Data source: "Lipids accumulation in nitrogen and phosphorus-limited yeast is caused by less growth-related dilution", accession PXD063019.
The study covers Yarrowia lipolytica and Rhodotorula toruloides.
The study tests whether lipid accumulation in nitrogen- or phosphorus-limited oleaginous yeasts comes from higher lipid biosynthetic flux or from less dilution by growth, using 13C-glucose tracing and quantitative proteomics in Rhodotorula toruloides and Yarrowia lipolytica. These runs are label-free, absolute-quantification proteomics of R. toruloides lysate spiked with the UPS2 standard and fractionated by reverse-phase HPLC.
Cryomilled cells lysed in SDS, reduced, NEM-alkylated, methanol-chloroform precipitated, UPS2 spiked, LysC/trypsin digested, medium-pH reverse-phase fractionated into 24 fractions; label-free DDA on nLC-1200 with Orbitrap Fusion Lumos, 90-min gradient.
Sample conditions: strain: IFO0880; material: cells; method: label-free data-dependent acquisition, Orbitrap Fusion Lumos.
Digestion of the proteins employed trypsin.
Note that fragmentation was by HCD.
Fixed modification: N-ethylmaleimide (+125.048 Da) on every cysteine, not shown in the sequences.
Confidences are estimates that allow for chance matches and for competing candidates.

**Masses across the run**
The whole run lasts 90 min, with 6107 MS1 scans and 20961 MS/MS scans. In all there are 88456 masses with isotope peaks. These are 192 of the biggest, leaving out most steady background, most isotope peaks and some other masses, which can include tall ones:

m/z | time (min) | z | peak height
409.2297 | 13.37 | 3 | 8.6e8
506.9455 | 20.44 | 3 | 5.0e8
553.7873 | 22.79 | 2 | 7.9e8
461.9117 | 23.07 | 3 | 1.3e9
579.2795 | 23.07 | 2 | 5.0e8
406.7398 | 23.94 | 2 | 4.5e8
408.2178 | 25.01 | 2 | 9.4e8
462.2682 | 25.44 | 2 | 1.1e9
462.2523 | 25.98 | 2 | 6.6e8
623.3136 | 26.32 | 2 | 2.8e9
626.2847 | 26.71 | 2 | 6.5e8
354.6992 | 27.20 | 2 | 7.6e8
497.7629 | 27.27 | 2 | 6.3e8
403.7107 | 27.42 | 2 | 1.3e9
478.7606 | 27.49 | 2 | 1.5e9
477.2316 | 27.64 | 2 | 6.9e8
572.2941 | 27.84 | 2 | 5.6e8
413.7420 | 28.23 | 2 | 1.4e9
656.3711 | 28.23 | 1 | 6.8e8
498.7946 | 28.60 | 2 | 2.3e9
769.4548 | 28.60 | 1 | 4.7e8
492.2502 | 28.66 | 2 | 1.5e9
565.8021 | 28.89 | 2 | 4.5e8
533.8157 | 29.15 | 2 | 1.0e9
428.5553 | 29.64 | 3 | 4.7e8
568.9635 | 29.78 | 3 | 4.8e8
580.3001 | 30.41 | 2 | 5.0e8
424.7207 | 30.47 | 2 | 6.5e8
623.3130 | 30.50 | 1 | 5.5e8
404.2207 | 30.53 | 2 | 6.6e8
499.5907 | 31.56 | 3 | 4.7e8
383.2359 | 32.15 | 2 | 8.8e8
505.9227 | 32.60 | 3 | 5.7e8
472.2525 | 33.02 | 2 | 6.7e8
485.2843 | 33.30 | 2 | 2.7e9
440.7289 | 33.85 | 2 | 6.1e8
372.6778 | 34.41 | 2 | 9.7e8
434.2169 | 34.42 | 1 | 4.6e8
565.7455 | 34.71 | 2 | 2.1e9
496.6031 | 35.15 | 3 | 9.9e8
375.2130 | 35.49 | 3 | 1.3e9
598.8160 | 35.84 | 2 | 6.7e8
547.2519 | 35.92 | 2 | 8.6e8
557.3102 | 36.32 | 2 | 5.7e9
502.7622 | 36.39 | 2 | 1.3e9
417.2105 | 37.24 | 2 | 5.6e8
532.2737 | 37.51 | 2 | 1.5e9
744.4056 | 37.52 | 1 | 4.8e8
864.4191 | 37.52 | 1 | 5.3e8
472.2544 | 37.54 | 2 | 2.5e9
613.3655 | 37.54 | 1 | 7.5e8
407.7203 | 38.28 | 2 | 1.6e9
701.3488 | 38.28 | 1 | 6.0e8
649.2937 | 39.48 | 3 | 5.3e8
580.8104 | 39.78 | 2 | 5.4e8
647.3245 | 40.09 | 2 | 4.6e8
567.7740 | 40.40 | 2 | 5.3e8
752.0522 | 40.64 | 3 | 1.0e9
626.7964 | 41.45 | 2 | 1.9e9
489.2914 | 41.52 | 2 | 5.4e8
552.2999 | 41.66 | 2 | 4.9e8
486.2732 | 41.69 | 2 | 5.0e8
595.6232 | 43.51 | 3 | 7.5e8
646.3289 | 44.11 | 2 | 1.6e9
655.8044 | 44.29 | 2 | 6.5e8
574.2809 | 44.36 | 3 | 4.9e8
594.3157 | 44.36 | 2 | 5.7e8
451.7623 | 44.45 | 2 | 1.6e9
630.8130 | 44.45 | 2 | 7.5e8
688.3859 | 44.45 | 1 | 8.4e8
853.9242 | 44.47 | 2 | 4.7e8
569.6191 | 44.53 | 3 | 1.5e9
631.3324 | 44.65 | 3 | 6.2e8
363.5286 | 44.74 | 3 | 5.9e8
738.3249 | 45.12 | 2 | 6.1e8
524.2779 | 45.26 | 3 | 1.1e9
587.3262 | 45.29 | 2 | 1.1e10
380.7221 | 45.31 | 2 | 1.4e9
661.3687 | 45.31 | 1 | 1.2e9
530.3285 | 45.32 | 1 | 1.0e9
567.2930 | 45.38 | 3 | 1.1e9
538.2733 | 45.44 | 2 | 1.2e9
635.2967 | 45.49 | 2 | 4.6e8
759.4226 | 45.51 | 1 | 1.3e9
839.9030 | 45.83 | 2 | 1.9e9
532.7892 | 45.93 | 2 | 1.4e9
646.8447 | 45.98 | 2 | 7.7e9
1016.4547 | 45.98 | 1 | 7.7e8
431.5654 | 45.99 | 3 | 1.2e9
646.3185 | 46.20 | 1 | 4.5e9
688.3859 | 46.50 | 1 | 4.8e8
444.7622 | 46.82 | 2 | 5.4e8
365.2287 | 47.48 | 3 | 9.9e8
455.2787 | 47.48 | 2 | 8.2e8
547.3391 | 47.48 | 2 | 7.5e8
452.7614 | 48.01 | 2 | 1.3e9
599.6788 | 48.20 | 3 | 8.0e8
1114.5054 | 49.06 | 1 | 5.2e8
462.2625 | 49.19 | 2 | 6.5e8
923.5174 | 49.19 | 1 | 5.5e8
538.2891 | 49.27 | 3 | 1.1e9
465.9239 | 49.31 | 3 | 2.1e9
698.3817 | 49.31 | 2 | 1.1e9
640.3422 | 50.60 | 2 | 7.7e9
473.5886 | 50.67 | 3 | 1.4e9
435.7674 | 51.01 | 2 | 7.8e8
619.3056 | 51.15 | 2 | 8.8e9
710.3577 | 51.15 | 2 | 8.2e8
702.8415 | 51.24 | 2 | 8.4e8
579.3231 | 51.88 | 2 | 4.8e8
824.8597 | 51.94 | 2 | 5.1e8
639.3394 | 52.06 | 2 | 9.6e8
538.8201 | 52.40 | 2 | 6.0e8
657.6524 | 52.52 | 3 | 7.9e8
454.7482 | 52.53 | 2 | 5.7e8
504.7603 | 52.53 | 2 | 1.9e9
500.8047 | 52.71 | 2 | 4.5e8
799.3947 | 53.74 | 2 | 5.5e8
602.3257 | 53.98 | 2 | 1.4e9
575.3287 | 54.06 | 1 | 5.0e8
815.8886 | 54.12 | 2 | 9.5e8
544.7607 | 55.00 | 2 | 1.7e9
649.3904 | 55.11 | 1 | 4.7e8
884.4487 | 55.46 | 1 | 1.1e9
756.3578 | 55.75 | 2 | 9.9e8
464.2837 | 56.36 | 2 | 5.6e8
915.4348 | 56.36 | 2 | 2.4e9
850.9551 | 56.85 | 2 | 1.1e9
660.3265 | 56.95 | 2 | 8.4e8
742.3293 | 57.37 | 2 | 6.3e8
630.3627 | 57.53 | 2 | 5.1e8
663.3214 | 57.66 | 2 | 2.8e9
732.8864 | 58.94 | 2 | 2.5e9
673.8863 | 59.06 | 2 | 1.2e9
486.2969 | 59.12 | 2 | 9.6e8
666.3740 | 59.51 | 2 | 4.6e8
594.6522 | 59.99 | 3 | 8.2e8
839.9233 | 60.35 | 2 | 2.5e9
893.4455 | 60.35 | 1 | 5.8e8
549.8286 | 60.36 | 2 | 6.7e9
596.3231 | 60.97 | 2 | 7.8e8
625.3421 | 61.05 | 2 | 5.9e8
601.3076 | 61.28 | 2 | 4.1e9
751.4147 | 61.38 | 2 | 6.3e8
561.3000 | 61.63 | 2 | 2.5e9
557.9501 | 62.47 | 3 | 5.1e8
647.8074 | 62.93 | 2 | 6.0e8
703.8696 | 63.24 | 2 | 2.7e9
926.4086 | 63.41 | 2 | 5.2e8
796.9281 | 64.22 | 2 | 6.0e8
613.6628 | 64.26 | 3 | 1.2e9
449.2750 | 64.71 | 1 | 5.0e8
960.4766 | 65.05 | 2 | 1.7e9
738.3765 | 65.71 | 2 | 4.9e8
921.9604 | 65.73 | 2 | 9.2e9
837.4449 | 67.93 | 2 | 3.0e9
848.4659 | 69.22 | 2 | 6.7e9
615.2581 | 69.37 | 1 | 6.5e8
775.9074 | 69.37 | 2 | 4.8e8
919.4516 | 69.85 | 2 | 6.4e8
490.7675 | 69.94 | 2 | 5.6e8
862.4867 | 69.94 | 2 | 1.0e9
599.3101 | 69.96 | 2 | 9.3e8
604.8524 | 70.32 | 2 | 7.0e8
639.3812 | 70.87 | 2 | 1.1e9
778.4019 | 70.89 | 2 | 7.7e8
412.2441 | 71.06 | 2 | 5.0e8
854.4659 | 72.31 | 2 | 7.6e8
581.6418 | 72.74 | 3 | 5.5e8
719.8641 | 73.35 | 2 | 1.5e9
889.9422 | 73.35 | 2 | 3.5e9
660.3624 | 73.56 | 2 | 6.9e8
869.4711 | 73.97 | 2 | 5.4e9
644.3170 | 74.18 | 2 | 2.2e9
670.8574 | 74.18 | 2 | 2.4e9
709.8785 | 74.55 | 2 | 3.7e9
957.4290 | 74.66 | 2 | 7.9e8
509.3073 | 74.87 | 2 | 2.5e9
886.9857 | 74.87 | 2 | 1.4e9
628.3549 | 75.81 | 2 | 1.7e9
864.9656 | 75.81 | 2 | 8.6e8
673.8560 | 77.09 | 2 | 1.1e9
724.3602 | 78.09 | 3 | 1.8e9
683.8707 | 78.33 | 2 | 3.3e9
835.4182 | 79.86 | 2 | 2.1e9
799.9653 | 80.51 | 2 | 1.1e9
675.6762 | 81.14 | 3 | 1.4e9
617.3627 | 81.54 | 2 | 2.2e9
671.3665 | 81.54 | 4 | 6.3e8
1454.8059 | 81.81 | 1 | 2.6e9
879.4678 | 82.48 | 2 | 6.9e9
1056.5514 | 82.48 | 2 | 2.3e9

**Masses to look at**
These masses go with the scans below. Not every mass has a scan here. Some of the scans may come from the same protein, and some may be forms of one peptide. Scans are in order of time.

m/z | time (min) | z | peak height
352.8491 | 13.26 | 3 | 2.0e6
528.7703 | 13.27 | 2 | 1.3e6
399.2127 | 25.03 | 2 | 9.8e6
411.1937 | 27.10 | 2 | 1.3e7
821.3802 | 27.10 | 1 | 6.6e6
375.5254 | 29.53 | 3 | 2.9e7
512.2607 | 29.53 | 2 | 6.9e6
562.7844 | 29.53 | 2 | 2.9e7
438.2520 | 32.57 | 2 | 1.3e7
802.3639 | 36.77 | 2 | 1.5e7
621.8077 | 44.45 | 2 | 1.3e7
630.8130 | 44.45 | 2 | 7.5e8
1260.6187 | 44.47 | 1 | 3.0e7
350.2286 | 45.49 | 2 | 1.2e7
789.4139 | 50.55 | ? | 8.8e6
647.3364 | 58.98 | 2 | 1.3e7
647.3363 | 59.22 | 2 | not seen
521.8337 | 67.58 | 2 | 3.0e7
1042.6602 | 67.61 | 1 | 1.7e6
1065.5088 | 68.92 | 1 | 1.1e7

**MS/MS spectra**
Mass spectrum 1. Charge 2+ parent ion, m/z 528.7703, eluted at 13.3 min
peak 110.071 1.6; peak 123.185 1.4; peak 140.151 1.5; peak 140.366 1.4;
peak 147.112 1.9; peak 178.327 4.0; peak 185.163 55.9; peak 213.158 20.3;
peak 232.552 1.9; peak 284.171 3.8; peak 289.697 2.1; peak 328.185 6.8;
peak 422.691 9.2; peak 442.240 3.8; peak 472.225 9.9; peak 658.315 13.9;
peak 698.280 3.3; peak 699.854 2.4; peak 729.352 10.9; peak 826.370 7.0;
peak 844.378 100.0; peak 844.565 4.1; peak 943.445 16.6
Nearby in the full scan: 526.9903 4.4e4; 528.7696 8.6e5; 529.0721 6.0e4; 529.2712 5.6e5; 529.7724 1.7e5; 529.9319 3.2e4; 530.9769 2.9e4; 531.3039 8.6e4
Peptide call: IVDASESAHK [0.99]
From: BY PROTMAP: gi|472586165|gb|EMS23693.1| transcription factor (Snd1/p100) [Rhodosporidium toruloides NP11] gi|647397749|emb|CDR40985.1| RHTO0S05e10352g1_1 [Rhodosporidium toruloides] (FGENESH: predicted gene_12.290, A0A0K3CKV6)
Matched peaks: 147.112 (y(1)); 284.171 (y(2)); 442.240 (y(4)); 658.315 (y(6)); 729.352 (y(7)); 844.378 (y(8)); 422.691 (y(8)^2+); 943.445 (y(9)); 472.225 (y(9)^2+); 213.158 (b(2)); 328.185 (b(3)); 826.370 (y(8)-H2O); 185.163 (a(2)); 110.071 (immonium H)

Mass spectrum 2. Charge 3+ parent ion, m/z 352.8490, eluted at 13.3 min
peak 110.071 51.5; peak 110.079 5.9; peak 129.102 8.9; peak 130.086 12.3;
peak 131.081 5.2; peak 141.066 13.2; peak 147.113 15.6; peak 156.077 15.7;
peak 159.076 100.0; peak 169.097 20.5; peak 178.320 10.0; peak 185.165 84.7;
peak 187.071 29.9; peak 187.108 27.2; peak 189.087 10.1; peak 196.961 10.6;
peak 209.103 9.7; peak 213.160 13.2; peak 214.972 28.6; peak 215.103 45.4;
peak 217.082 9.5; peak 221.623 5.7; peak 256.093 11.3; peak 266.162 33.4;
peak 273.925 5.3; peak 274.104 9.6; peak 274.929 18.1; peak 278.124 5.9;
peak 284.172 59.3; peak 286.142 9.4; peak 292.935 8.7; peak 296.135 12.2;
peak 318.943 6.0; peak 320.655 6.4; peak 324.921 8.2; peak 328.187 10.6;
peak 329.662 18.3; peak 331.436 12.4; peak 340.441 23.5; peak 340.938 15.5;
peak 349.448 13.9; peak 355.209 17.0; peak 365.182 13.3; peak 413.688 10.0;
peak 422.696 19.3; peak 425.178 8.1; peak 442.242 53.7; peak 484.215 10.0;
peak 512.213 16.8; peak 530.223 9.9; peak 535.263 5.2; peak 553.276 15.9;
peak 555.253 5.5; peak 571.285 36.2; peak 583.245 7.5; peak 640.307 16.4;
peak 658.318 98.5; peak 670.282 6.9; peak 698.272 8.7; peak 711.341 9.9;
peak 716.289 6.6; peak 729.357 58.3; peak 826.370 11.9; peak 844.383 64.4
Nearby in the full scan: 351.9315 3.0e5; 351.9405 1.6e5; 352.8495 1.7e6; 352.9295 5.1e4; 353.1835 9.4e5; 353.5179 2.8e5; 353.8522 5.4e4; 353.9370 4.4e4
The same neutral mass as scan 1, in a different charge state and at about the same time. Shared peaks include that scan's b(3), y(1), y(2), y(4), y(6), y(7), y(8) and y(8)^2+.
Peptide call: IVDASESAHK [0.99]
From: BY PROTMAP: gi|472586165|gb|EMS23693.1| transcription factor (Snd1/p100) [Rhodosporidium toruloides NP11] gi|647397749|emb|CDR40985.1| RHTO0S05e10352g1_1 [Rhodosporidium toruloides] (FGENESH: predicted gene_12.290, A0A0K3CKV6)
Matched peaks: 147.113 (y(1)); 284.172 (y(2)); 355.209 (y(3)); 442.242 (y(4)); 221.623 (y(4)^2+); 571.285 (y(5)); 286.142 (y(5)^2+); 658.318 (y(6)); 329.662 (y(6)^2+); 729.357 (y(7)); 365.182 (y(7)^2+); 844.383 (y(8)); 422.696 (y(8)^2+); 213.160 (b(2)); 328.187 (b(3)); 129.102 (y(1)-H2O); 130.086 (y(1)-NH3); 266.162 (y(2)-H2O); 553.276 (y(5)-H2O); 640.307 (y(6)-H2O); 320.655 (y(6)-H2O^2+); 711.341 (y(7)-H2O); 826.370 (y(8)-H2O); 413.688 (y(8)-H2O^2+); 185.165 (a(2)); 131.081 (int AS-CO); 141.066 (int AS-H2O); 159.076 (int AS); 187.071 (int DA); 187.108 (int VD-CO); 189.087 (int SE-CO); 209.103 (int AH); 215.103 (int VD); 217.082 (int SE); 256.093 (int DAS-H2O); 274.104 (int DAS); 278.124 (int SAH-H2O); 296.135 (int SAH); 425.178 (int ESAH); 110.071 (immonium H)

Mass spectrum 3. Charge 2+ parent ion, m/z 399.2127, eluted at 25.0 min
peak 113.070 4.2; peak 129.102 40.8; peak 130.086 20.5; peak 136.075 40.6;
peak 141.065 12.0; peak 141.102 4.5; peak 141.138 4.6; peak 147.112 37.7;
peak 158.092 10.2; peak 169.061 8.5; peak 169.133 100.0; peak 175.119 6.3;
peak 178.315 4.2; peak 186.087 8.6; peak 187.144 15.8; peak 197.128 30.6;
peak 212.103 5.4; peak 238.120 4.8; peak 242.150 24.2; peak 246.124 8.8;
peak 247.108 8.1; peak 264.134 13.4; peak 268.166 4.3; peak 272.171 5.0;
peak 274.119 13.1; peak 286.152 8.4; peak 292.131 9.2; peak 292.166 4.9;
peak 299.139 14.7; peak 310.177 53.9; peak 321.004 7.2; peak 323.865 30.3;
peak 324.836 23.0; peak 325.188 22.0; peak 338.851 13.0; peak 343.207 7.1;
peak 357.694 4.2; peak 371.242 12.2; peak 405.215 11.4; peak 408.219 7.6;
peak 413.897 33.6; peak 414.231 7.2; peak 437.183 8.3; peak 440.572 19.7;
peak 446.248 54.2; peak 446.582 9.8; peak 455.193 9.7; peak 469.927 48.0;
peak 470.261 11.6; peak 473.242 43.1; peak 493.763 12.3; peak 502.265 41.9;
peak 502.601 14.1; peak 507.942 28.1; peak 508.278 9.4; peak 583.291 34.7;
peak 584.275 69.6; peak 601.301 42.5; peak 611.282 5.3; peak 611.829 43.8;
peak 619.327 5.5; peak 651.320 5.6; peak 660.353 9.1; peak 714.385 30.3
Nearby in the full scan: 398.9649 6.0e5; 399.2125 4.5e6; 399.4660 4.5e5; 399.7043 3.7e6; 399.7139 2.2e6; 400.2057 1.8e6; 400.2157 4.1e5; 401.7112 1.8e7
Peptide call: VPAGYYK [0.90]
From: Vacuolar protein sorting-associated protein 27 (FGENESH: predicted gene_6.159, A0A0K3CJN6)
Matched peaks: 147.112 (y(1)); 310.177 (y(2)); 473.242 (y(3)); 601.301 (y(5)); 197.128 (b(2)); 268.166 (b(3)); 325.188 (b(4)); 651.320 (b(6)); 129.102 (y(1)-H2O); 130.086 (y(1)-NH3); 292.166 (y(2)-H2O); 584.275 (y(5)-NH3); 169.133 (a(2)); 292.131 (int AGY); 455.193 (int AGYY); 136.075 (immonium Y)

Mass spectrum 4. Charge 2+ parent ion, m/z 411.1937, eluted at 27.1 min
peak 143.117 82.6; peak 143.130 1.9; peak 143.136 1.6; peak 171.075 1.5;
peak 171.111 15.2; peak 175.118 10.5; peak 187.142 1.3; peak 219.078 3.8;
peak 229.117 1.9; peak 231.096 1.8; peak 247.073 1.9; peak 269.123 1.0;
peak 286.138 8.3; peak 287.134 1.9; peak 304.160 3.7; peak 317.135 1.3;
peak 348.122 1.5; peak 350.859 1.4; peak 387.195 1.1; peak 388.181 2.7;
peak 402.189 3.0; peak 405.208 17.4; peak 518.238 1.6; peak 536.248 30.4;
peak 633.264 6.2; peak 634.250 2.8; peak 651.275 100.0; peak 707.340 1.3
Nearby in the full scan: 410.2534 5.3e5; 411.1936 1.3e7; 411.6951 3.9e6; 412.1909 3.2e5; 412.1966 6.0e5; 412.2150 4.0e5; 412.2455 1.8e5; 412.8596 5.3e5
Peptide call: GLDMTER [0.99]
From: Arp2/3 complex 34 kDa subunit (Rt10032_c14g5192, A0A511KMP8)
Matched peaks: 175.118 (y(1)); 304.160 (y(2)); 405.208 (y(3)); 536.248 (y(4)); 651.275 (y(5)); 171.111 (b(2)); 286.138 (b(3)); 287.134 (y(2)-NH3); 387.195 (y(3)-H2O); 388.181 (y(3)-NH3); 518.238 (y(4)-H2O); 633.264 (y(5)-H2O); 634.250 (y(5)-NH3); 317.135 (y(5)-H2O^2+); 143.117 (a(2)); 402.189 (p-H2O^2+); 219.078 (int DM-CO); 229.117 (int LD); 231.096 (int TE); 247.073 (int DM); 348.122 (int DMT)

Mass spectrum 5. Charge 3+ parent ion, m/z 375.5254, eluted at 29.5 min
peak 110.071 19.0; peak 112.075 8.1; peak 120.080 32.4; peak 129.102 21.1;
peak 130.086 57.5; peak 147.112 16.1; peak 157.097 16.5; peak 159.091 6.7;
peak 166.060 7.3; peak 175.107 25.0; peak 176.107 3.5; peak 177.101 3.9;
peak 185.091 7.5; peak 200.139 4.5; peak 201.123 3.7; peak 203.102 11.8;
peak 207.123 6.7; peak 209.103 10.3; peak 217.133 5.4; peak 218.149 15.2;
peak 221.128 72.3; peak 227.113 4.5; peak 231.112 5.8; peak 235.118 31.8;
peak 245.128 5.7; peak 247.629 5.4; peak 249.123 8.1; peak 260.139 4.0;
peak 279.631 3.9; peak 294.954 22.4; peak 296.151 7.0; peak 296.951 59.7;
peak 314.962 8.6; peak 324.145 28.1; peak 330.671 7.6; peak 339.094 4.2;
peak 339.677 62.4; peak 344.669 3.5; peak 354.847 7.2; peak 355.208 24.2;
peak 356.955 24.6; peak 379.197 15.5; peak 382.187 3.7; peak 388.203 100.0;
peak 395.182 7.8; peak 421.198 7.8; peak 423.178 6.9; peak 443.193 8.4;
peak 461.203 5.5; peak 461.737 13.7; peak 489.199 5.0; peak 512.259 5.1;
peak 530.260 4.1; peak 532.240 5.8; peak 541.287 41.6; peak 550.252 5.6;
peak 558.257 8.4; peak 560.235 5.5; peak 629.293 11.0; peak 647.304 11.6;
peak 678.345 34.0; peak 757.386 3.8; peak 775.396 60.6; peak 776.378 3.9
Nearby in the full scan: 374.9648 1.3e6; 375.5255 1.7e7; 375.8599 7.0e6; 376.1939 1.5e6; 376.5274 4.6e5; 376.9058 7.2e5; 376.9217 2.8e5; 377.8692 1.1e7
Peptide call: TTFPHWHAK [0.99]
From: Cyclin-dependent kinase 1 (AAT19DRAFT_11854, A0A2S9ZVS8)
Matched peaks: 147.112 (y(1)); 218.149 (y(2)); 355.208 (y(3)); 541.287 (y(4)); 678.345 (y(5)); 339.677 (y(5)^2+); 775.396 (y(6)); 388.203 (y(6)^2+); 461.737 (y(7)^2+); 512.259 (y(8)^2+); 203.102 (b(2)); 129.102 (y(1)-H2O); 130.086 (y(1)-NH3); 200.139 (y(2)-H2O); 201.123 (y(2)-NH3); 185.091 (b(2)-H2O); 175.107 (a(2)); 207.123 (int PH-CO); 209.103 (int HA); 217.133 (int FP-CO); 221.128 (int TF-CO); 231.112 (int TF-H2O); 235.118 (int PH); 245.128 (int FP); 249.123 (int TF); 296.151 (int HW-CO); 324.145 (int HW); 382.187 (int FPH); 395.182 (int WHA); 421.198 (int PHW); 461.203 (int HWH); 532.240 (int HWHA); 558.257 (int PHWH); 629.293 (int PHWHA); 110.071 (immonium H); 120.080 (immonium F); 159.091 (immonium W)

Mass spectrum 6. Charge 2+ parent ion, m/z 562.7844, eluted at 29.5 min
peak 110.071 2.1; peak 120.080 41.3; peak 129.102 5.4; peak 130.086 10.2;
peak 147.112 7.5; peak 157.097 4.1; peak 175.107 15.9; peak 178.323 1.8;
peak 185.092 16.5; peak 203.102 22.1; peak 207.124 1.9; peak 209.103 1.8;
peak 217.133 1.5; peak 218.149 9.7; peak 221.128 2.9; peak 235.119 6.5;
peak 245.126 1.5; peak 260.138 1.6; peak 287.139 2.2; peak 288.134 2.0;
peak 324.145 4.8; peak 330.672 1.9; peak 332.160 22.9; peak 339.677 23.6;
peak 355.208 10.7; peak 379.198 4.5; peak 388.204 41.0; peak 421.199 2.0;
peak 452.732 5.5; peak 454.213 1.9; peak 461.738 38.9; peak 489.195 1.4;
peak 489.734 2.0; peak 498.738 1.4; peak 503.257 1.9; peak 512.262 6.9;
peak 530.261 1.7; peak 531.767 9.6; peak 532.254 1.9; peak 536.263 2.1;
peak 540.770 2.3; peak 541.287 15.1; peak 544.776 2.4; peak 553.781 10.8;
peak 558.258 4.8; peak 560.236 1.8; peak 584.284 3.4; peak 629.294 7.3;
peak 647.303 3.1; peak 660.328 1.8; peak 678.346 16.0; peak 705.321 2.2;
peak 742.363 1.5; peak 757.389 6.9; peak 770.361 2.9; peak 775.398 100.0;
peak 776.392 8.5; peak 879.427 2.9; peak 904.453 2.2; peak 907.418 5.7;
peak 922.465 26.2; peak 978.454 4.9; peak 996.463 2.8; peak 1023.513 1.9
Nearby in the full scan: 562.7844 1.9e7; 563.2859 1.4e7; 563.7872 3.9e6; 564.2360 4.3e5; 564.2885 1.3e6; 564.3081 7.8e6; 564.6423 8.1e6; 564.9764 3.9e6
The same neutral mass as scan 5, at another charge and at about the same time. Recurring here: scan 5's y(3), y(4), y(5), y(5)^2+, y(6), y(6)^2+, y(7)^2+ and y(8)^2+.
Peptide call: TTFPHWHAK [0.99]
From: Cyclin-dependent kinase 1 (AAT19DRAFT_11854, A0A2S9ZVS8)
Matched peaks: 147.112 (y(1)); 218.149 (y(2)); 355.208 (y(3)); 541.287 (y(4)); 678.346 (y(5)); 339.677 (y(5)^2+); 775.398 (y(6)); 388.204 (y(6)^2+); 922.465 (y(7)); 461.738 (y(7)^2+); 1023.513 (y(8)); 512.262 (y(8)^2+); 203.102 (b(2)); 584.284 (b(5)); 770.361 (b(6)); 907.418 (b(7)); 454.213 (b(7)^2+); 978.454 (b(8)); 489.734 (b(8)^2+); 129.102 (y(1)-H2O); 130.086 (y(1)-NH3); 503.257 (y(8)-H2O^2+); 185.092 (b(2)-H2O); 332.160 (b(3)-H2O); 175.107 (a(2)); 742.363 (a(6)); 879.427 (a(7)); 553.781 (p-H2O^2+); 207.124 (int PH-CO); 209.103 (int HA); 217.133 (int FP-CO); 235.119 (int PH); 245.126 (int FP); 324.145 (int HW); 421.199 (int PHW); 558.258 (int PHWH); 629.294 (int PHWHA); 110.071 (immonium H); 120.080 (immonium F)

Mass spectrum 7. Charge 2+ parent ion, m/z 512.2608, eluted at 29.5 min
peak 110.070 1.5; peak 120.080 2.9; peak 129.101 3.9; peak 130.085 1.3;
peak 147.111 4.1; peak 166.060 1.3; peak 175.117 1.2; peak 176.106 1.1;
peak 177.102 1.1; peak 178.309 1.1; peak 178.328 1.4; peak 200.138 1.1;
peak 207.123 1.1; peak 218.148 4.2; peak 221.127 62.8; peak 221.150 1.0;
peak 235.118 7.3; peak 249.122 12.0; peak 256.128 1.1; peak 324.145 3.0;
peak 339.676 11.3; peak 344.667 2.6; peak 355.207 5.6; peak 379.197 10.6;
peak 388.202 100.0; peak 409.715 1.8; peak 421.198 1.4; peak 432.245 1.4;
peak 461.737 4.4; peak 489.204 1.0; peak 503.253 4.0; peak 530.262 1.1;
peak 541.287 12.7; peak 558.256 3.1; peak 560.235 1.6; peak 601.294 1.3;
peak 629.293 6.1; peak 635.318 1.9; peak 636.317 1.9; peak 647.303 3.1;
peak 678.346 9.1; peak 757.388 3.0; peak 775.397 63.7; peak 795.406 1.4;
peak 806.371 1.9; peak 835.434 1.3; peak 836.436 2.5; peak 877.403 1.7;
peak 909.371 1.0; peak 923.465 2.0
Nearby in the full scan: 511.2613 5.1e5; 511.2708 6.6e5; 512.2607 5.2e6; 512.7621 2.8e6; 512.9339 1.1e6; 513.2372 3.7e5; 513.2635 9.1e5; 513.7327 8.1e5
Compared with scan 6, the neutral mass is about 101.05 Da lighter. The two peak together, so the shorter may have broken off the longer in the ion source. The peaks in common include scan 6's y(2), y(3), y(4), y(5), y(5)^2+, y(6), y(6)^2+ and y(7)^2+. Shifted by that mass: that scan's b(7) to 806.371 (b(6) here), b(8) to 877.403 (b(7) here).
Peptide call: TFPHWHAK [0.99]
From: Cyclin-dependent kinase 1 (AAT19DRAFT_11854, A0A2S9ZVS8)
Matched peaks: 147.111 (y(1)); 218.148 (y(2)); 355.207 (y(3)); 541.287 (y(4)); 678.346 (y(5)); 339.676 (y(5)^2+); 775.397 (y(6)); 388.202 (y(6)^2+); 461.737 (y(7)^2+); 249.122 (b(2)); 806.371 (b(6)); 877.403 (b(7)); 129.101 (y(1)-H2O); 130.085 (y(1)-NH3); 200.138 (y(2)-H2O); 221.127 (a(2)); 503.253 (p-H2O^2+); 207.123 (int PH-CO); 235.118 (int PH); 324.145 (int HW); 421.198 (int PHW); 558.256 (int PHWH); 629.293 (int PHWHA); 110.070 (immonium H); 120.080 (immonium F)

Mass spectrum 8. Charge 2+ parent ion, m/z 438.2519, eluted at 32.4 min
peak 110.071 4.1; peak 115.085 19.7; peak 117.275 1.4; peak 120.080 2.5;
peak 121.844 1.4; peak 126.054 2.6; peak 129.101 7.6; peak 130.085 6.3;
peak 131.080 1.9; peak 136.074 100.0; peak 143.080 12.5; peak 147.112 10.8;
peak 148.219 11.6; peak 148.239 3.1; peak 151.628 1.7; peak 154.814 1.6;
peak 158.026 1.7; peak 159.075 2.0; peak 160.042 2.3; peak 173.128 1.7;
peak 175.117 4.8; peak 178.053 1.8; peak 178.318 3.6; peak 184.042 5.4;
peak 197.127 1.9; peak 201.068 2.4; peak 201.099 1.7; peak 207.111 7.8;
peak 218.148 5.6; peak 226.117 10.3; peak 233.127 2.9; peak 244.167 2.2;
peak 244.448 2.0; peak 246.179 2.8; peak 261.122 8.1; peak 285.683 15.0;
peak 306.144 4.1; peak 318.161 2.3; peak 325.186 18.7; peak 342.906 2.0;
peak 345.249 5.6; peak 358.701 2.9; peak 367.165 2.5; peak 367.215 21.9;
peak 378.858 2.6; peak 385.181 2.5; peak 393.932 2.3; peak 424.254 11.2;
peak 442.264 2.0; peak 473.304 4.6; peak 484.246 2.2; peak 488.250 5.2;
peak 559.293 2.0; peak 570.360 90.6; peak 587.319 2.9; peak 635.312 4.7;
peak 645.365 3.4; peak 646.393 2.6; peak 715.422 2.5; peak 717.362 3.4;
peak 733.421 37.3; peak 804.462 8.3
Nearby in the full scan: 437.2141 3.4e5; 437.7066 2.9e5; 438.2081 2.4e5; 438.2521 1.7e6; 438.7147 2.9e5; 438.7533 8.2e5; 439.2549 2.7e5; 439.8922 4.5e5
Peptide call: AAYPQVVK [0.99]
From: BY PROTMAP: gi|472586165|gb|EMS23693.1| transcription factor (Snd1/p100) [Rhodosporidium toruloides NP11] gi|647397749|emb|CDR40985.1| RHTO0S05e10352g1_1 [Rhodosporidium toruloides] (FGENESH: predicted gene_12.290, A0A0K3CKV6)
Matched peaks: 147.112 (y(1)); 246.179 (y(2)); 345.249 (y(3)); 473.304 (y(4)); 570.360 (y(5)); 285.683 (y(5)^2+); 733.421 (y(6)); 367.215 (y(6)^2+); 804.462 (y(7)); 143.080 (b(2)); 306.144 (b(3)); 129.101 (y(1)-H2O); 130.085 (y(1)-NH3); 358.701 (y(6)-NH3^2+); 385.181 (b(4)-H2O); 115.085 (a(2)); 226.117 (int PQ); 233.127 (int YP-CO); 261.122 (int YP); 325.186 (int PQV); 424.254 (int PQVV); 488.250 (int YPQV); 136.074 (immonium Y)

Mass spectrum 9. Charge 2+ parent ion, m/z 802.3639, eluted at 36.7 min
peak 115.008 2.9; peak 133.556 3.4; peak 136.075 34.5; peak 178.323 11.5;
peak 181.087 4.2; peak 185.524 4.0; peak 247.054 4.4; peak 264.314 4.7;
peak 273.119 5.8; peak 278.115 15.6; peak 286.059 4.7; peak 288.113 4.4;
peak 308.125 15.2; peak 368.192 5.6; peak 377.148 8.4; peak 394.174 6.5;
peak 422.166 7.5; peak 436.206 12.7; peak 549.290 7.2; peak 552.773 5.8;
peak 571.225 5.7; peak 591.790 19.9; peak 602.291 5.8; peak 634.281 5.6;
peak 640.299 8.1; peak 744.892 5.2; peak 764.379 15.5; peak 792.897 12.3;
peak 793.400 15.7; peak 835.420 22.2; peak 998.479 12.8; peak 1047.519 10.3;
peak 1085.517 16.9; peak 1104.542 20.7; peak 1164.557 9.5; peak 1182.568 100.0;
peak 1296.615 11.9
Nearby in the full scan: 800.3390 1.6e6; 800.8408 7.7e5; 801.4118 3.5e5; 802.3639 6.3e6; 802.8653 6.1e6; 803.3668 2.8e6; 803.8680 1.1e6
Peptide call: SGYNPSYASQISDSK [0.99]
From: Vacuolar protein sorting-associated protein 27 (FGENESH: predicted gene_6.159, A0A0K3CJN6)
Matched peaks: 436.206 (y(4)); 549.290 (y(5)); 764.379 (y(7)); 835.420 (y(8)); 998.479 (y(9)); 1085.517 (y(10)); 1182.568 (y(11)); 591.790 (y(11)^2+); 1296.615 (y(12)); 308.125 (b(3)); 422.166 (b(4)); 1164.557 (y(11)-H2O); 640.299 (y(12)-NH3^2+); 394.174 (a(4)); 278.115 (int YN); 136.075 (immonium Y)

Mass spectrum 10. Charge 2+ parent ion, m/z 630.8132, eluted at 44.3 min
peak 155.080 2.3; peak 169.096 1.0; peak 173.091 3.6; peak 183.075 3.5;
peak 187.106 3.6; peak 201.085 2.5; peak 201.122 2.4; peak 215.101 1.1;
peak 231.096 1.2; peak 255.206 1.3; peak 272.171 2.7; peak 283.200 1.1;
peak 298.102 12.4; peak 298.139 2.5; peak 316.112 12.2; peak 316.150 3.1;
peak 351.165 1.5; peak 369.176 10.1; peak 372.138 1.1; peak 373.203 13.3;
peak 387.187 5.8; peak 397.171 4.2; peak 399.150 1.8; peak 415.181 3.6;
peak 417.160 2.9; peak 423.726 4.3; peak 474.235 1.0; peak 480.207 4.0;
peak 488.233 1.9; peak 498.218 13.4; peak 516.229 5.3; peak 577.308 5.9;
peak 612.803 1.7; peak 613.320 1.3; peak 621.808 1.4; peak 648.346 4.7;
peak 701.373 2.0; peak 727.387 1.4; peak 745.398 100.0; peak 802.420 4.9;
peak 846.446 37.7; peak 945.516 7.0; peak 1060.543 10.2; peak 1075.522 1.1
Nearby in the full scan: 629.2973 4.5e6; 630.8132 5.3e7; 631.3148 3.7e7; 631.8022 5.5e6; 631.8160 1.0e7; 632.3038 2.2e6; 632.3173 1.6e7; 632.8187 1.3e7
Peptide call: EADVTPAGFTPR [0.99]
From: BY PROTMAP: gi|472586165|gb|EMS23693.1| transcription factor (Snd1/p100) [Rhodosporidium toruloides NP11] gi|647397749|emb|CDR40985.1| RHTO0S05e10352g1_1 [Rhodosporidium toruloides] (FGENESH: predicted gene_12.290, A0A0K3CKV6)
Matched peaks: 272.171 (y(2)); 577.308 (y(5)); 648.346 (y(6)); 745.398 (y(7)); 373.203 (y(7)^2+); 846.446 (y(8)); 423.726 (y(8)^2+); 945.516 (y(9)); 1060.543 (y(10)); 201.085 (b(2)); 316.112 (b(3)); 415.181 (b(4)); 516.229 (b(5)); 727.387 (y(7)-H2O); 183.075 (b(2)-H2O); 298.102 (b(3)-H2O); 397.171 (b(4)-H2O); 498.218 (b(5)-H2O); 173.091 (a(2)); 387.187 (a(4)); 488.233 (a(5)); 621.808 (p-H2O^2+); 169.096 (int PA); 187.106 (int DV-CO); 201.122 (int VT); 215.101 (int DV); 298.139 (int DVT-H2O); 316.150 (int DVT); 474.235 (int PAGFT)

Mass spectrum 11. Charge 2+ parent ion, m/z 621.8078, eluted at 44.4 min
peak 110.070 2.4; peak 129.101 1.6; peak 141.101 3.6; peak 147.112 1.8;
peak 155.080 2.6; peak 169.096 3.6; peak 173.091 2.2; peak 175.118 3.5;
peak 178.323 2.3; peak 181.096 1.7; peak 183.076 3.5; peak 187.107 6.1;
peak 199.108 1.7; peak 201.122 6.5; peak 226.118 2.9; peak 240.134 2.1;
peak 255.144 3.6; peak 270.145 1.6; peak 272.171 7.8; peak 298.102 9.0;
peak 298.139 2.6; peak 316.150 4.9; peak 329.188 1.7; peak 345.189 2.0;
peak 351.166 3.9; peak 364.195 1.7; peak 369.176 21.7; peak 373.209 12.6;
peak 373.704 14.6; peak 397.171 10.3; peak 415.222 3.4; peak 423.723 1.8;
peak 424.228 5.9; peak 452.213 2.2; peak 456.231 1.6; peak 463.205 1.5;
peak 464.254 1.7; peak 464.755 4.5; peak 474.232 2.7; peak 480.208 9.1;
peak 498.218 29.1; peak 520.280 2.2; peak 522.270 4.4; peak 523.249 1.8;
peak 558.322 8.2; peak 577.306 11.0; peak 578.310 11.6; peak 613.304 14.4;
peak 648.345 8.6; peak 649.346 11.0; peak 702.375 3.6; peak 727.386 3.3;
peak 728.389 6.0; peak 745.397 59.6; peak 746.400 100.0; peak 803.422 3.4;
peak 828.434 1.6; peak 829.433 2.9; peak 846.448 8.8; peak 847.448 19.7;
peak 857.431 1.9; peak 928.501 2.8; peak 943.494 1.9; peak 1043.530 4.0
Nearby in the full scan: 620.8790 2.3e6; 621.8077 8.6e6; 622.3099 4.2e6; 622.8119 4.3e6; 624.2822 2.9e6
Against scan 10, this peptide measures about 18.01 Da lighter. The peaks in common include scan 10's y(2), y(5), y(6), y(7), y(8) and y(8)^2+. Moved by the same mass: scan 10's b(2) to 183.076, b(3) to 298.102, b(4) to 397.171, b(5) to 498.218.
Peptide call: [Glu->pyro-Glu]-EADVTPAGFTPR [0.75]; alternatively another sequence or form [0.25]
From: BY PROTMAP: gi|472586165|gb|EMS23693.1| transcription factor (Snd1/p100) [Rhodosporidium toruloides NP11] gi|647397749|emb|CDR40985.1| RHTO0S05e10352g1_1 [Rhodosporidium toruloides] (FGENESH: predicted gene_12.290, A0A0K3CKV6), if the peptide is right
Matched peaks: 175.118 (y(1)); 272.171 (y(2)); 577.306 (y(5)); 648.345 (y(6)); 745.397 (y(7)); 846.448 (y(8)); 423.723 (y(8)^2+); 183.076 (b(2)); 298.102 (b(3)); 397.171 (b(4)); 498.218 (b(5)); 255.144 (y(2)-NH3); 727.386 (y(7)-H2O); 364.195 (y(7)-H2O^2+); 828.434 (y(8)-H2O); 464.254 (y(9)-H2O^2+); 480.208 (b(5)-H2O); 155.080 (a(2)); 369.176 (a(4)); 141.101 (int PA-CO); 169.096 (int PA); 181.096 (int TP-H2O); 199.108 (int TP); 201.122 (int VT); 226.118 (int PAG); 270.145 (int TPA); 298.139 (int DVT-H2O); 316.150 (int DVT); 474.232 (int PAGFT)

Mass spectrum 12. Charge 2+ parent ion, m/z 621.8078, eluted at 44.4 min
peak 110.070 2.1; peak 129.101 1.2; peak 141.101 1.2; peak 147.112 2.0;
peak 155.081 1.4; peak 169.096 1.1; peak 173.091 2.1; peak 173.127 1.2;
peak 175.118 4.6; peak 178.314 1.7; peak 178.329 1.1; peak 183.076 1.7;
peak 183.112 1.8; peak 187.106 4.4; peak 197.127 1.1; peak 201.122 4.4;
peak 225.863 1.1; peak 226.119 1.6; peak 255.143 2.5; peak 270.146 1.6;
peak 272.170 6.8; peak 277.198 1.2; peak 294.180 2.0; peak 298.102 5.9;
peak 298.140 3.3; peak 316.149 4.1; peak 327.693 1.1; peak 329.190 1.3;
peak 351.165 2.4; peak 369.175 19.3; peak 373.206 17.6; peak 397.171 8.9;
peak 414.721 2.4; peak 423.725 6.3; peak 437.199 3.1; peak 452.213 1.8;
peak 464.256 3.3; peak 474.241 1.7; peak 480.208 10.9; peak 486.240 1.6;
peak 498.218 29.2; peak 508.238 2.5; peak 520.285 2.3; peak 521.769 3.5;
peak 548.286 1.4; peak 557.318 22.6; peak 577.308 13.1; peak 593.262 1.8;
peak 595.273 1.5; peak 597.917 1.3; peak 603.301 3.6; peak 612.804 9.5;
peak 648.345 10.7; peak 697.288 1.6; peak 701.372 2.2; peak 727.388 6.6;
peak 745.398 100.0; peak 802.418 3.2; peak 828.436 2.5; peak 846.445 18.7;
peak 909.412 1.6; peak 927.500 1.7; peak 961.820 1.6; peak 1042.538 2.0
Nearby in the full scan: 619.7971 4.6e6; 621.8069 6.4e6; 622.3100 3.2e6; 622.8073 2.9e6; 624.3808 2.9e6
Relative to scan 10, the neutral mass is about 18.01 Da lighter. The peaks in common include that scan's y(2), y(5), y(6), y(7), y(7)^2+, y(8) and y(8)^2+. Moved by the same mass: that scan's b(3) to 298.102, b(4) to 397.171, b(5) to 498.218, y(10) to 1042.538.
Peptide call: EAD[Dehydrated]VTPAGFTPR [0.65]; alternatively another sequence or form [0.35]
From: BY PROTMAP: gi|472586165|gb|EMS23693.1| transcription factor (Snd1/p100) [Rhodosporidium toruloides NP11] gi|647397749|emb|CDR40985.1| RHTO0S05e10352g1_1 [Rhodosporidium toruloides] (FGENESH: predicted gene_12.290, A0A0K3CKV6), if the peptide is right
Matched peaks: 175.118 (y(1)); 272.170 (y(2)); 520.285 (y(4)); 577.308 (y(5)); 648.345 (y(6)); 745.398 (y(7)); 373.206 (y(7)^2+); 846.445 (y(8)); 423.725 (y(8)^2+); 1042.538 (y(10)); 521.769 (y(10)^2+); 298.102 (b(3)); 397.171 (b(4)); 498.218 (b(5)); 595.273 (b(6)); 255.143 (y(2)-NH3); 727.388 (y(7)-H2O); 828.436 (y(8)-H2O); 414.721 (y(8)-H2O^2+); 927.500 (y(9)-H2O); 464.256 (y(9)-H2O^2+); 548.286 (y(11)-H2O^2+); 183.076 (b(2)-H2O); 480.208 (b(5)-H2O); 173.091 (a(2)); 369.175 (a(4)); 612.804 (p-H2O^2+); 141.101 (int PA-CO); 169.096 (int PA); 173.127 (int VT-CO); 183.112 (int VT-H2O); 201.122 (int VT); 226.119 (int PAG); 270.146 (int TPA); 298.140 (int D[Dehydrated]VT)

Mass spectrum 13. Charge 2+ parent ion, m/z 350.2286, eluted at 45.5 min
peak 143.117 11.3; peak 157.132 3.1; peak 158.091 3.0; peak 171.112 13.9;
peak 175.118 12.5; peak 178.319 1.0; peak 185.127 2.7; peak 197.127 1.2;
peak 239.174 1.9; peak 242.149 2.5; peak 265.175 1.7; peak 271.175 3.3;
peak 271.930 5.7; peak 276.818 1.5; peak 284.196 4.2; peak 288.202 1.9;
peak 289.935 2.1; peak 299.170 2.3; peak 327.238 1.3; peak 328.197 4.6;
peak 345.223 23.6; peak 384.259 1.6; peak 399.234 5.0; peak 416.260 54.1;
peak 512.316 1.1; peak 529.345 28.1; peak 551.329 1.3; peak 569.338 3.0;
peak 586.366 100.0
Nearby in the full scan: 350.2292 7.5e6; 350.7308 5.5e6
Peptide call: LGLAGIR [0.35]; alternatively LGIAGIR [0.35]; alternatively LGLAGLR [0.20]
From: BY PROTMAP: gi|472586165|gb|EMS23693.1| transcription factor (Snd1/p100) [Rhodosporidium toruloides NP11] gi|647397749|emb|CDR40985.1| RHTO0S05e10352g1_1 [Rhodosporidium toruloides] (FGENESH: predicted gene_12.290, A0A0K3CKV6)
Matched peaks under the best match: 175.118 (y(1)); 288.202 (y(2)); 345.223 (y(3)); 416.260 (y(4)); 529.345 (y(5)); 265.175 (y(5)^2+); 586.366 (y(6)); 171.112 (b(2)); 284.196 (b(3)); 158.091 (y(1)-NH3); 271.175 (y(2)-NH3); 328.197 (y(3)-NH3); 399.234 (y(4)-NH3); 512.316 (y(5)-NH3); 569.338 (y(6)-NH3); 143.117 (a(2)); 157.132 (int LA-CO); 185.127 (int LA); 242.149 (int GLA); 299.170 (int GLAG)

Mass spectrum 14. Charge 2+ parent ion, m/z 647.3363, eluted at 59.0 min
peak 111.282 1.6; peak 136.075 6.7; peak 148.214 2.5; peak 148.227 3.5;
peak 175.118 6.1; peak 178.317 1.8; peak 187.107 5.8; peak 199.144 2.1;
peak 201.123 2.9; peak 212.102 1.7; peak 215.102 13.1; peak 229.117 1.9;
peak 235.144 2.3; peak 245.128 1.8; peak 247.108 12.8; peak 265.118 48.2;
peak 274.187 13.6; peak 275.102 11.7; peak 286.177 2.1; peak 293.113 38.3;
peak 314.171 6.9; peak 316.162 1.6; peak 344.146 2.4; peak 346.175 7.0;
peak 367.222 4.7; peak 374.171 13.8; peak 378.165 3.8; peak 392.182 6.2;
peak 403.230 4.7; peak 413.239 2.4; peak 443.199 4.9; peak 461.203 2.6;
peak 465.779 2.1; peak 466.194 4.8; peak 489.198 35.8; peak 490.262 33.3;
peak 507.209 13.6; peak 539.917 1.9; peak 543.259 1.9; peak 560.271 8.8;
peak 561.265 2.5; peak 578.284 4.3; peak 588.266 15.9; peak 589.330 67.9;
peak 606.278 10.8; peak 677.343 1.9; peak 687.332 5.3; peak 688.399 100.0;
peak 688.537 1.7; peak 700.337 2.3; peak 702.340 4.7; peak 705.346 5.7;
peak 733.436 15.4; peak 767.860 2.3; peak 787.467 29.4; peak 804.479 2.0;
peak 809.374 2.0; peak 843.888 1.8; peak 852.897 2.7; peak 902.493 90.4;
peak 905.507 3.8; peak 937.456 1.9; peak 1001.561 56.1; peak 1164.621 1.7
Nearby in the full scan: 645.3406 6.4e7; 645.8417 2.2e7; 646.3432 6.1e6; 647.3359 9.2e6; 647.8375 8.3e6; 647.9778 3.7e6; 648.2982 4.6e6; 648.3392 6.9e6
Peptide call: EYVDVVVSEVR [0.99]
From: BY PROTMAP: gi|472586165|gb|EMS23693.1| transcription factor (Snd1/p100) [Rhodosporidium toruloides NP11] gi|647397749|emb|CDR40985.1| RHTO0S05e10352g1_1 [Rhodosporidium toruloides] (FGENESH: predicted gene_12.290, A0A0K3CKV6)
Matched peaks: 175.118 (y(1)); 274.187 (y(2)); 403.230 (y(3)); 490.262 (y(4)); 589.330 (y(5)); 688.399 (y(6)); 787.467 (y(7)); 902.493 (y(8)); 1001.561 (y(9)); 1164.621 (y(10)); 293.113 (b(2)); 392.182 (b(3)); 507.209 (b(4)); 606.278 (b(5)); 705.346 (b(6)); 275.102 (b(2)-H2O); 374.171 (b(3)-H2O); 489.198 (b(4)-H2O); 588.266 (b(5)-H2O); 687.332 (b(6)-H2O); 265.118 (a(2)); 578.284 (a(5)); 187.107 (int VS); 199.144 (int VV); 201.123 (int EV-CO); 215.102 (int VD); 229.117 (int EV); 286.177 (int VVS); 314.171 (int VDV); 378.165 (int YVD); 413.239 (int VDVV); 136.075 (immonium Y)

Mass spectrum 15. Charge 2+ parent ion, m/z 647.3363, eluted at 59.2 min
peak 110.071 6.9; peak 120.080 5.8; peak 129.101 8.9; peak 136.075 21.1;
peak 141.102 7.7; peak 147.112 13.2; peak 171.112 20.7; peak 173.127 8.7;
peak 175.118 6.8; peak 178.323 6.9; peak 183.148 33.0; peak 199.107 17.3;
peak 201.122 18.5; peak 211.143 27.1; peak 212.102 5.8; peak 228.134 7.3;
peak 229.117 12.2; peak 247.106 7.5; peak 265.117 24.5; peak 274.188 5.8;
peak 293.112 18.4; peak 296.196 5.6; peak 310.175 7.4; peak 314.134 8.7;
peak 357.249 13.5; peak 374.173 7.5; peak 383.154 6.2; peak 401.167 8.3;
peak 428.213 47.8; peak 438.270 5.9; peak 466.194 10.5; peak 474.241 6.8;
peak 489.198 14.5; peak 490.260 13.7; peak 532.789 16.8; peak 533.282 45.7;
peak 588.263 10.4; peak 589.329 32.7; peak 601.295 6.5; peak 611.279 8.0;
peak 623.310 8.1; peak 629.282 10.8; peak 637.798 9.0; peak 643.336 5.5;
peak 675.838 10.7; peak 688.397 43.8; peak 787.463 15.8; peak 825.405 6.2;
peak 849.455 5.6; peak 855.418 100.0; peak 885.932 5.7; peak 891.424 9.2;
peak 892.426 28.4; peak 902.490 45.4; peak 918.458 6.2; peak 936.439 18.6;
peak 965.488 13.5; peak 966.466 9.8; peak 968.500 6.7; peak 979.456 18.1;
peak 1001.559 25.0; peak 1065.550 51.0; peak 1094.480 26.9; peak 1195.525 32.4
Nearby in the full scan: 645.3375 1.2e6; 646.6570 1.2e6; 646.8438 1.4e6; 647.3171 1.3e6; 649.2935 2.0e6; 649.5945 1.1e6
The same precursor as scan 14 and at about the same time. Shared peaks include that scan's y(1), y(2), y(4), y(5), y(6), y(7), y(8) and y(9).
Peptide call: EYVDVVVSEVR [0.99]
From: BY PROTMAP: gi|472586165|gb|EMS23693.1| transcription factor (Snd1/p100) [Rhodosporidium toruloides NP11] gi|647397749|emb|CDR40985.1| RHTO0S05e10352g1_1 [Rhodosporidium toruloides] (FGENESH: predicted gene_12.290, A0A0K3CKV6)
Matched peaks: 175.118 (y(1)); 274.188 (y(2)); 490.260 (y(4)); 589.329 (y(5)); 688.397 (y(6)); 787.463 (y(7)); 902.490 (y(8)); 1001.559 (y(9)); 293.112 (b(2)); 374.173 (b(3)-H2O); 489.198 (b(4)-H2O); 588.263 (b(5)-H2O); 265.117 (a(2)); 136.075 (immonium Y)

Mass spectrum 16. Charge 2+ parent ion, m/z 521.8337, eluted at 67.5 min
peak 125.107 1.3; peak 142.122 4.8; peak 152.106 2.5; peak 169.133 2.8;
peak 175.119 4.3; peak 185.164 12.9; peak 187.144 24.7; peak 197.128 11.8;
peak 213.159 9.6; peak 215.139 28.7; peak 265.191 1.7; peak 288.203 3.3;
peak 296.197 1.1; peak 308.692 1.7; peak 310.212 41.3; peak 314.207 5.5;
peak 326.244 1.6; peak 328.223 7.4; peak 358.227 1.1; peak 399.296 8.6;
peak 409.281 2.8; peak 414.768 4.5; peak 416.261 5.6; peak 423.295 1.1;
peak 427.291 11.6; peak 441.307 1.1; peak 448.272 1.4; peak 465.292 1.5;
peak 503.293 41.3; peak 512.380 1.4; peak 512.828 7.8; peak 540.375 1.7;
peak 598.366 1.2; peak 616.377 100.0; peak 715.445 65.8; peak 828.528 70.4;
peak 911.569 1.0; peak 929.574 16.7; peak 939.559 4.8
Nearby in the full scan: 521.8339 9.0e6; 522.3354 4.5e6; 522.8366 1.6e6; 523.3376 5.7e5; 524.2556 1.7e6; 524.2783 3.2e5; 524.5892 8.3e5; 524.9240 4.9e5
Peptide call: LTLVLSQIR [0.99]
From: BY PROTMAP: gi|472586165|gb|EMS23693.1| transcription factor (Snd1/p100) [Rhodosporidium toruloides NP11] gi|647397749|emb|CDR40985.1| RHTO0S05e10352g1_1 [Rhodosporidium toruloides] (FGENESH: predicted gene_12.290, A0A0K3CKV6)
Matched peaks: 175.119 (y(1)); 288.203 (y(2)); 416.261 (y(3)); 503.293 (y(4)); 616.377 (y(5)); 308.692 (y(5)^2+); 715.445 (y(6)); 358.227 (y(6)^2+); 828.528 (y(7)); 414.768 (y(7)^2+); 929.574 (y(8)); 465.292 (y(8)^2+); 215.139 (b(2)); 328.223 (b(3)); 427.291 (b(4)); 540.375 (b(5)); 598.366 (y(5)-H2O); 911.569 (y(8)-H2O); 197.128 (b(2)-H2O); 310.212 (b(3)-H2O); 409.281 (b(4)-H2O); 187.144 (a(2)); 399.296 (a(4)); 512.380 (a(5)); 512.828 (p-H2O^2+); 185.164 (int LV-CO); 213.159 (int LV); 296.197 (int TLV-H2O); 314.207 (int TLV); 326.244 (int LVL)

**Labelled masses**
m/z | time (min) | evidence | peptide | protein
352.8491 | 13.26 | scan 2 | IVDASESAHK | BY PROTMAP: gi|472586165|gb|EMS23693.1| transcription factor (Snd1/p100) [Rhodosporidium toruloides NP11] gi|647397749|emb|CDR40985.1| RHTO0S05e10352g1_1 [Rhodosporidium toruloides] (A0A0K3CKV6)
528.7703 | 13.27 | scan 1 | IVDASESAHK | BY PROTMAP: gi|472586165|gb|EMS23693.1| transcription factor (Snd1/p100) [Rhodosporidium toruloides NP11] gi|647397749|emb|CDR40985.1| RHTO0S05e10352g1_1 [Rhodosporidium toruloides] (A0A0K3CKV6)
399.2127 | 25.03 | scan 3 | VPAGYYK | Vacuolar protein sorting-associated protein 27 (A0A0K3CJN6)
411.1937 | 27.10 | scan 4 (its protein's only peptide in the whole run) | GLDMTER | Arp2/3 complex 34 kDa subunit (A0A511KMP8) (rests on one peptide)
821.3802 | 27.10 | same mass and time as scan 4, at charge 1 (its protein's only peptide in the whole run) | GLDMTER | Arp2/3 complex 34 kDa subunit (A0A511KMP8) (rests on one peptide)
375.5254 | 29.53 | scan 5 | TTFPHWHAK | Cyclin-dependent kinase 1 (A0A2S9ZVS8)
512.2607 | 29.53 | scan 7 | TFPHWHAK | Cyclin-dependent kinase 1 (A0A2S9ZVS8)
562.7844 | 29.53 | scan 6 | TTFPHWHAK | Cyclin-dependent kinase 1 (A0A2S9ZVS8)
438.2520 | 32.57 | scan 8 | AAYPQVVK | BY PROTMAP: gi|472586165|gb|EMS23693.1| transcription factor (Snd1/p100) [Rhodosporidium toruloides NP11] gi|647397749|emb|CDR40985.1| RHTO0S05e10352g1_1 [Rhodosporidium toruloides] (A0A0K3CKV6)
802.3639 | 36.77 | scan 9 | SGYNPSYASQISDSK | Vacuolar protein sorting-associated protein 27 (A0A0K3CJN6)
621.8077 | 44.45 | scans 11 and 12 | [Glu->pyro-Glu]-EADVTPAGFTPR (uncertain) | BY PROTMAP: gi|472586165|gb|EMS23693.1| transcription factor (Snd1/p100) [Rhodosporidium toruloides NP11] gi|647397749|emb|CDR40985.1| RHTO0S05e10352g1_1 [Rhodosporidium toruloides] (A0A0K3CKV6), if the peptide is right
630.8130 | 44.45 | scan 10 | EADVTPAGFTPR | BY PROTMAP: gi|472586165|gb|EMS23693.1| transcription factor (Snd1/p100) [Rhodosporidium toruloides NP11] gi|647397749|emb|CDR40985.1| RHTO0S05e10352g1_1 [Rhodosporidium toruloides] (A0A0K3CKV6)
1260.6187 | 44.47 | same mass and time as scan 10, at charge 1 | EADVTPAGFTPR | BY PROTMAP: gi|472586165|gb|EMS23693.1| transcription factor (Snd1/p100) [Rhodosporidium toruloides NP11] gi|647397749|emb|CDR40985.1| RHTO0S05e10352g1_1 [Rhodosporidium toruloides] (A0A0K3CKV6)
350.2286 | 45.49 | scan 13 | LGLAGIR (I or L uncertain) | BY PROTMAP: gi|472586165|gb|EMS23693.1| transcription factor (Snd1/p100) [Rhodosporidium toruloides NP11] gi|647397749|emb|CDR40985.1| RHTO0S05e10352g1_1 [Rhodosporidium toruloides] (A0A0K3CKV6)
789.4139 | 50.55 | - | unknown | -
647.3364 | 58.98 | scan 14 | EYVDVVVSEVR | BY PROTMAP: gi|472586165|gb|EMS23693.1| transcription factor (Snd1/p100) [Rhodosporidium toruloides NP11] gi|647397749|emb|CDR40985.1| RHTO0S05e10352g1_1 [Rhodosporidium toruloides] (A0A0K3CKV6)
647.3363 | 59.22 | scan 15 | EYVDVVVSEVR | BY PROTMAP: gi|472586165|gb|EMS23693.1| transcription factor (Snd1/p100) [Rhodosporidium toruloides NP11] gi|647397749|emb|CDR40985.1| RHTO0S05e10352g1_1 [Rhodosporidium toruloides] (A0A0K3CKV6)
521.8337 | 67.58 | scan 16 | LTLVLSQIR | BY PROTMAP: gi|472586165|gb|EMS23693.1| transcription factor (Snd1/p100) [Rhodosporidium toruloides NP11] gi|647397749|emb|CDR40985.1| RHTO0S05e10352g1_1 [Rhodosporidium toruloides] (A0A0K3CKV6)
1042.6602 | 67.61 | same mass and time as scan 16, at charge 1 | LTLVLSQIR | BY PROTMAP: gi|472586165|gb|EMS23693.1| transcription factor (Snd1/p100) [Rhodosporidium toruloides NP11] gi|647397749|emb|CDR40985.1| RHTO0S05e10352g1_1 [Rhodosporidium toruloides] (A0A0K3CKV6)
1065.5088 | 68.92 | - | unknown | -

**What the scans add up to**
- Scans 1, 2, 8, 10, 13, 14, 15 and 16: 6 peptides of BY PROTMAP: gi|472586165|gb|EMS23693.1| transcription factor (Snd1/p100) [Rhodosporidium toruloides NP11] gi|647397749|emb|CDR40985.1| RHTO0S05e10352g1_1 [Rhodosporidium toruloides] (FGENESH: predicted gene_12.290, A0A0K3CKV6). These scans cover residues 226-232, 524-533, 571-579, 698-708, 744-755 and 903-910 of its 935 residues. Scans 11 and 12 may belong here too.
- Scans 3 and 9: 2 peptides of Vacuolar protein sorting-associated protein 27 (FGENESH: predicted gene_6.159, A0A0K3CJN6). These scans cover residues 333-347 and 607-613 of its 659 residues.
- Scans 5, 6 and 7: 2 peptides of Cyclin-dependent kinase 1 (AAT19DRAFT_11854, A0A2S9ZVS8). These scans cover residues 241-249 of its 296 residues.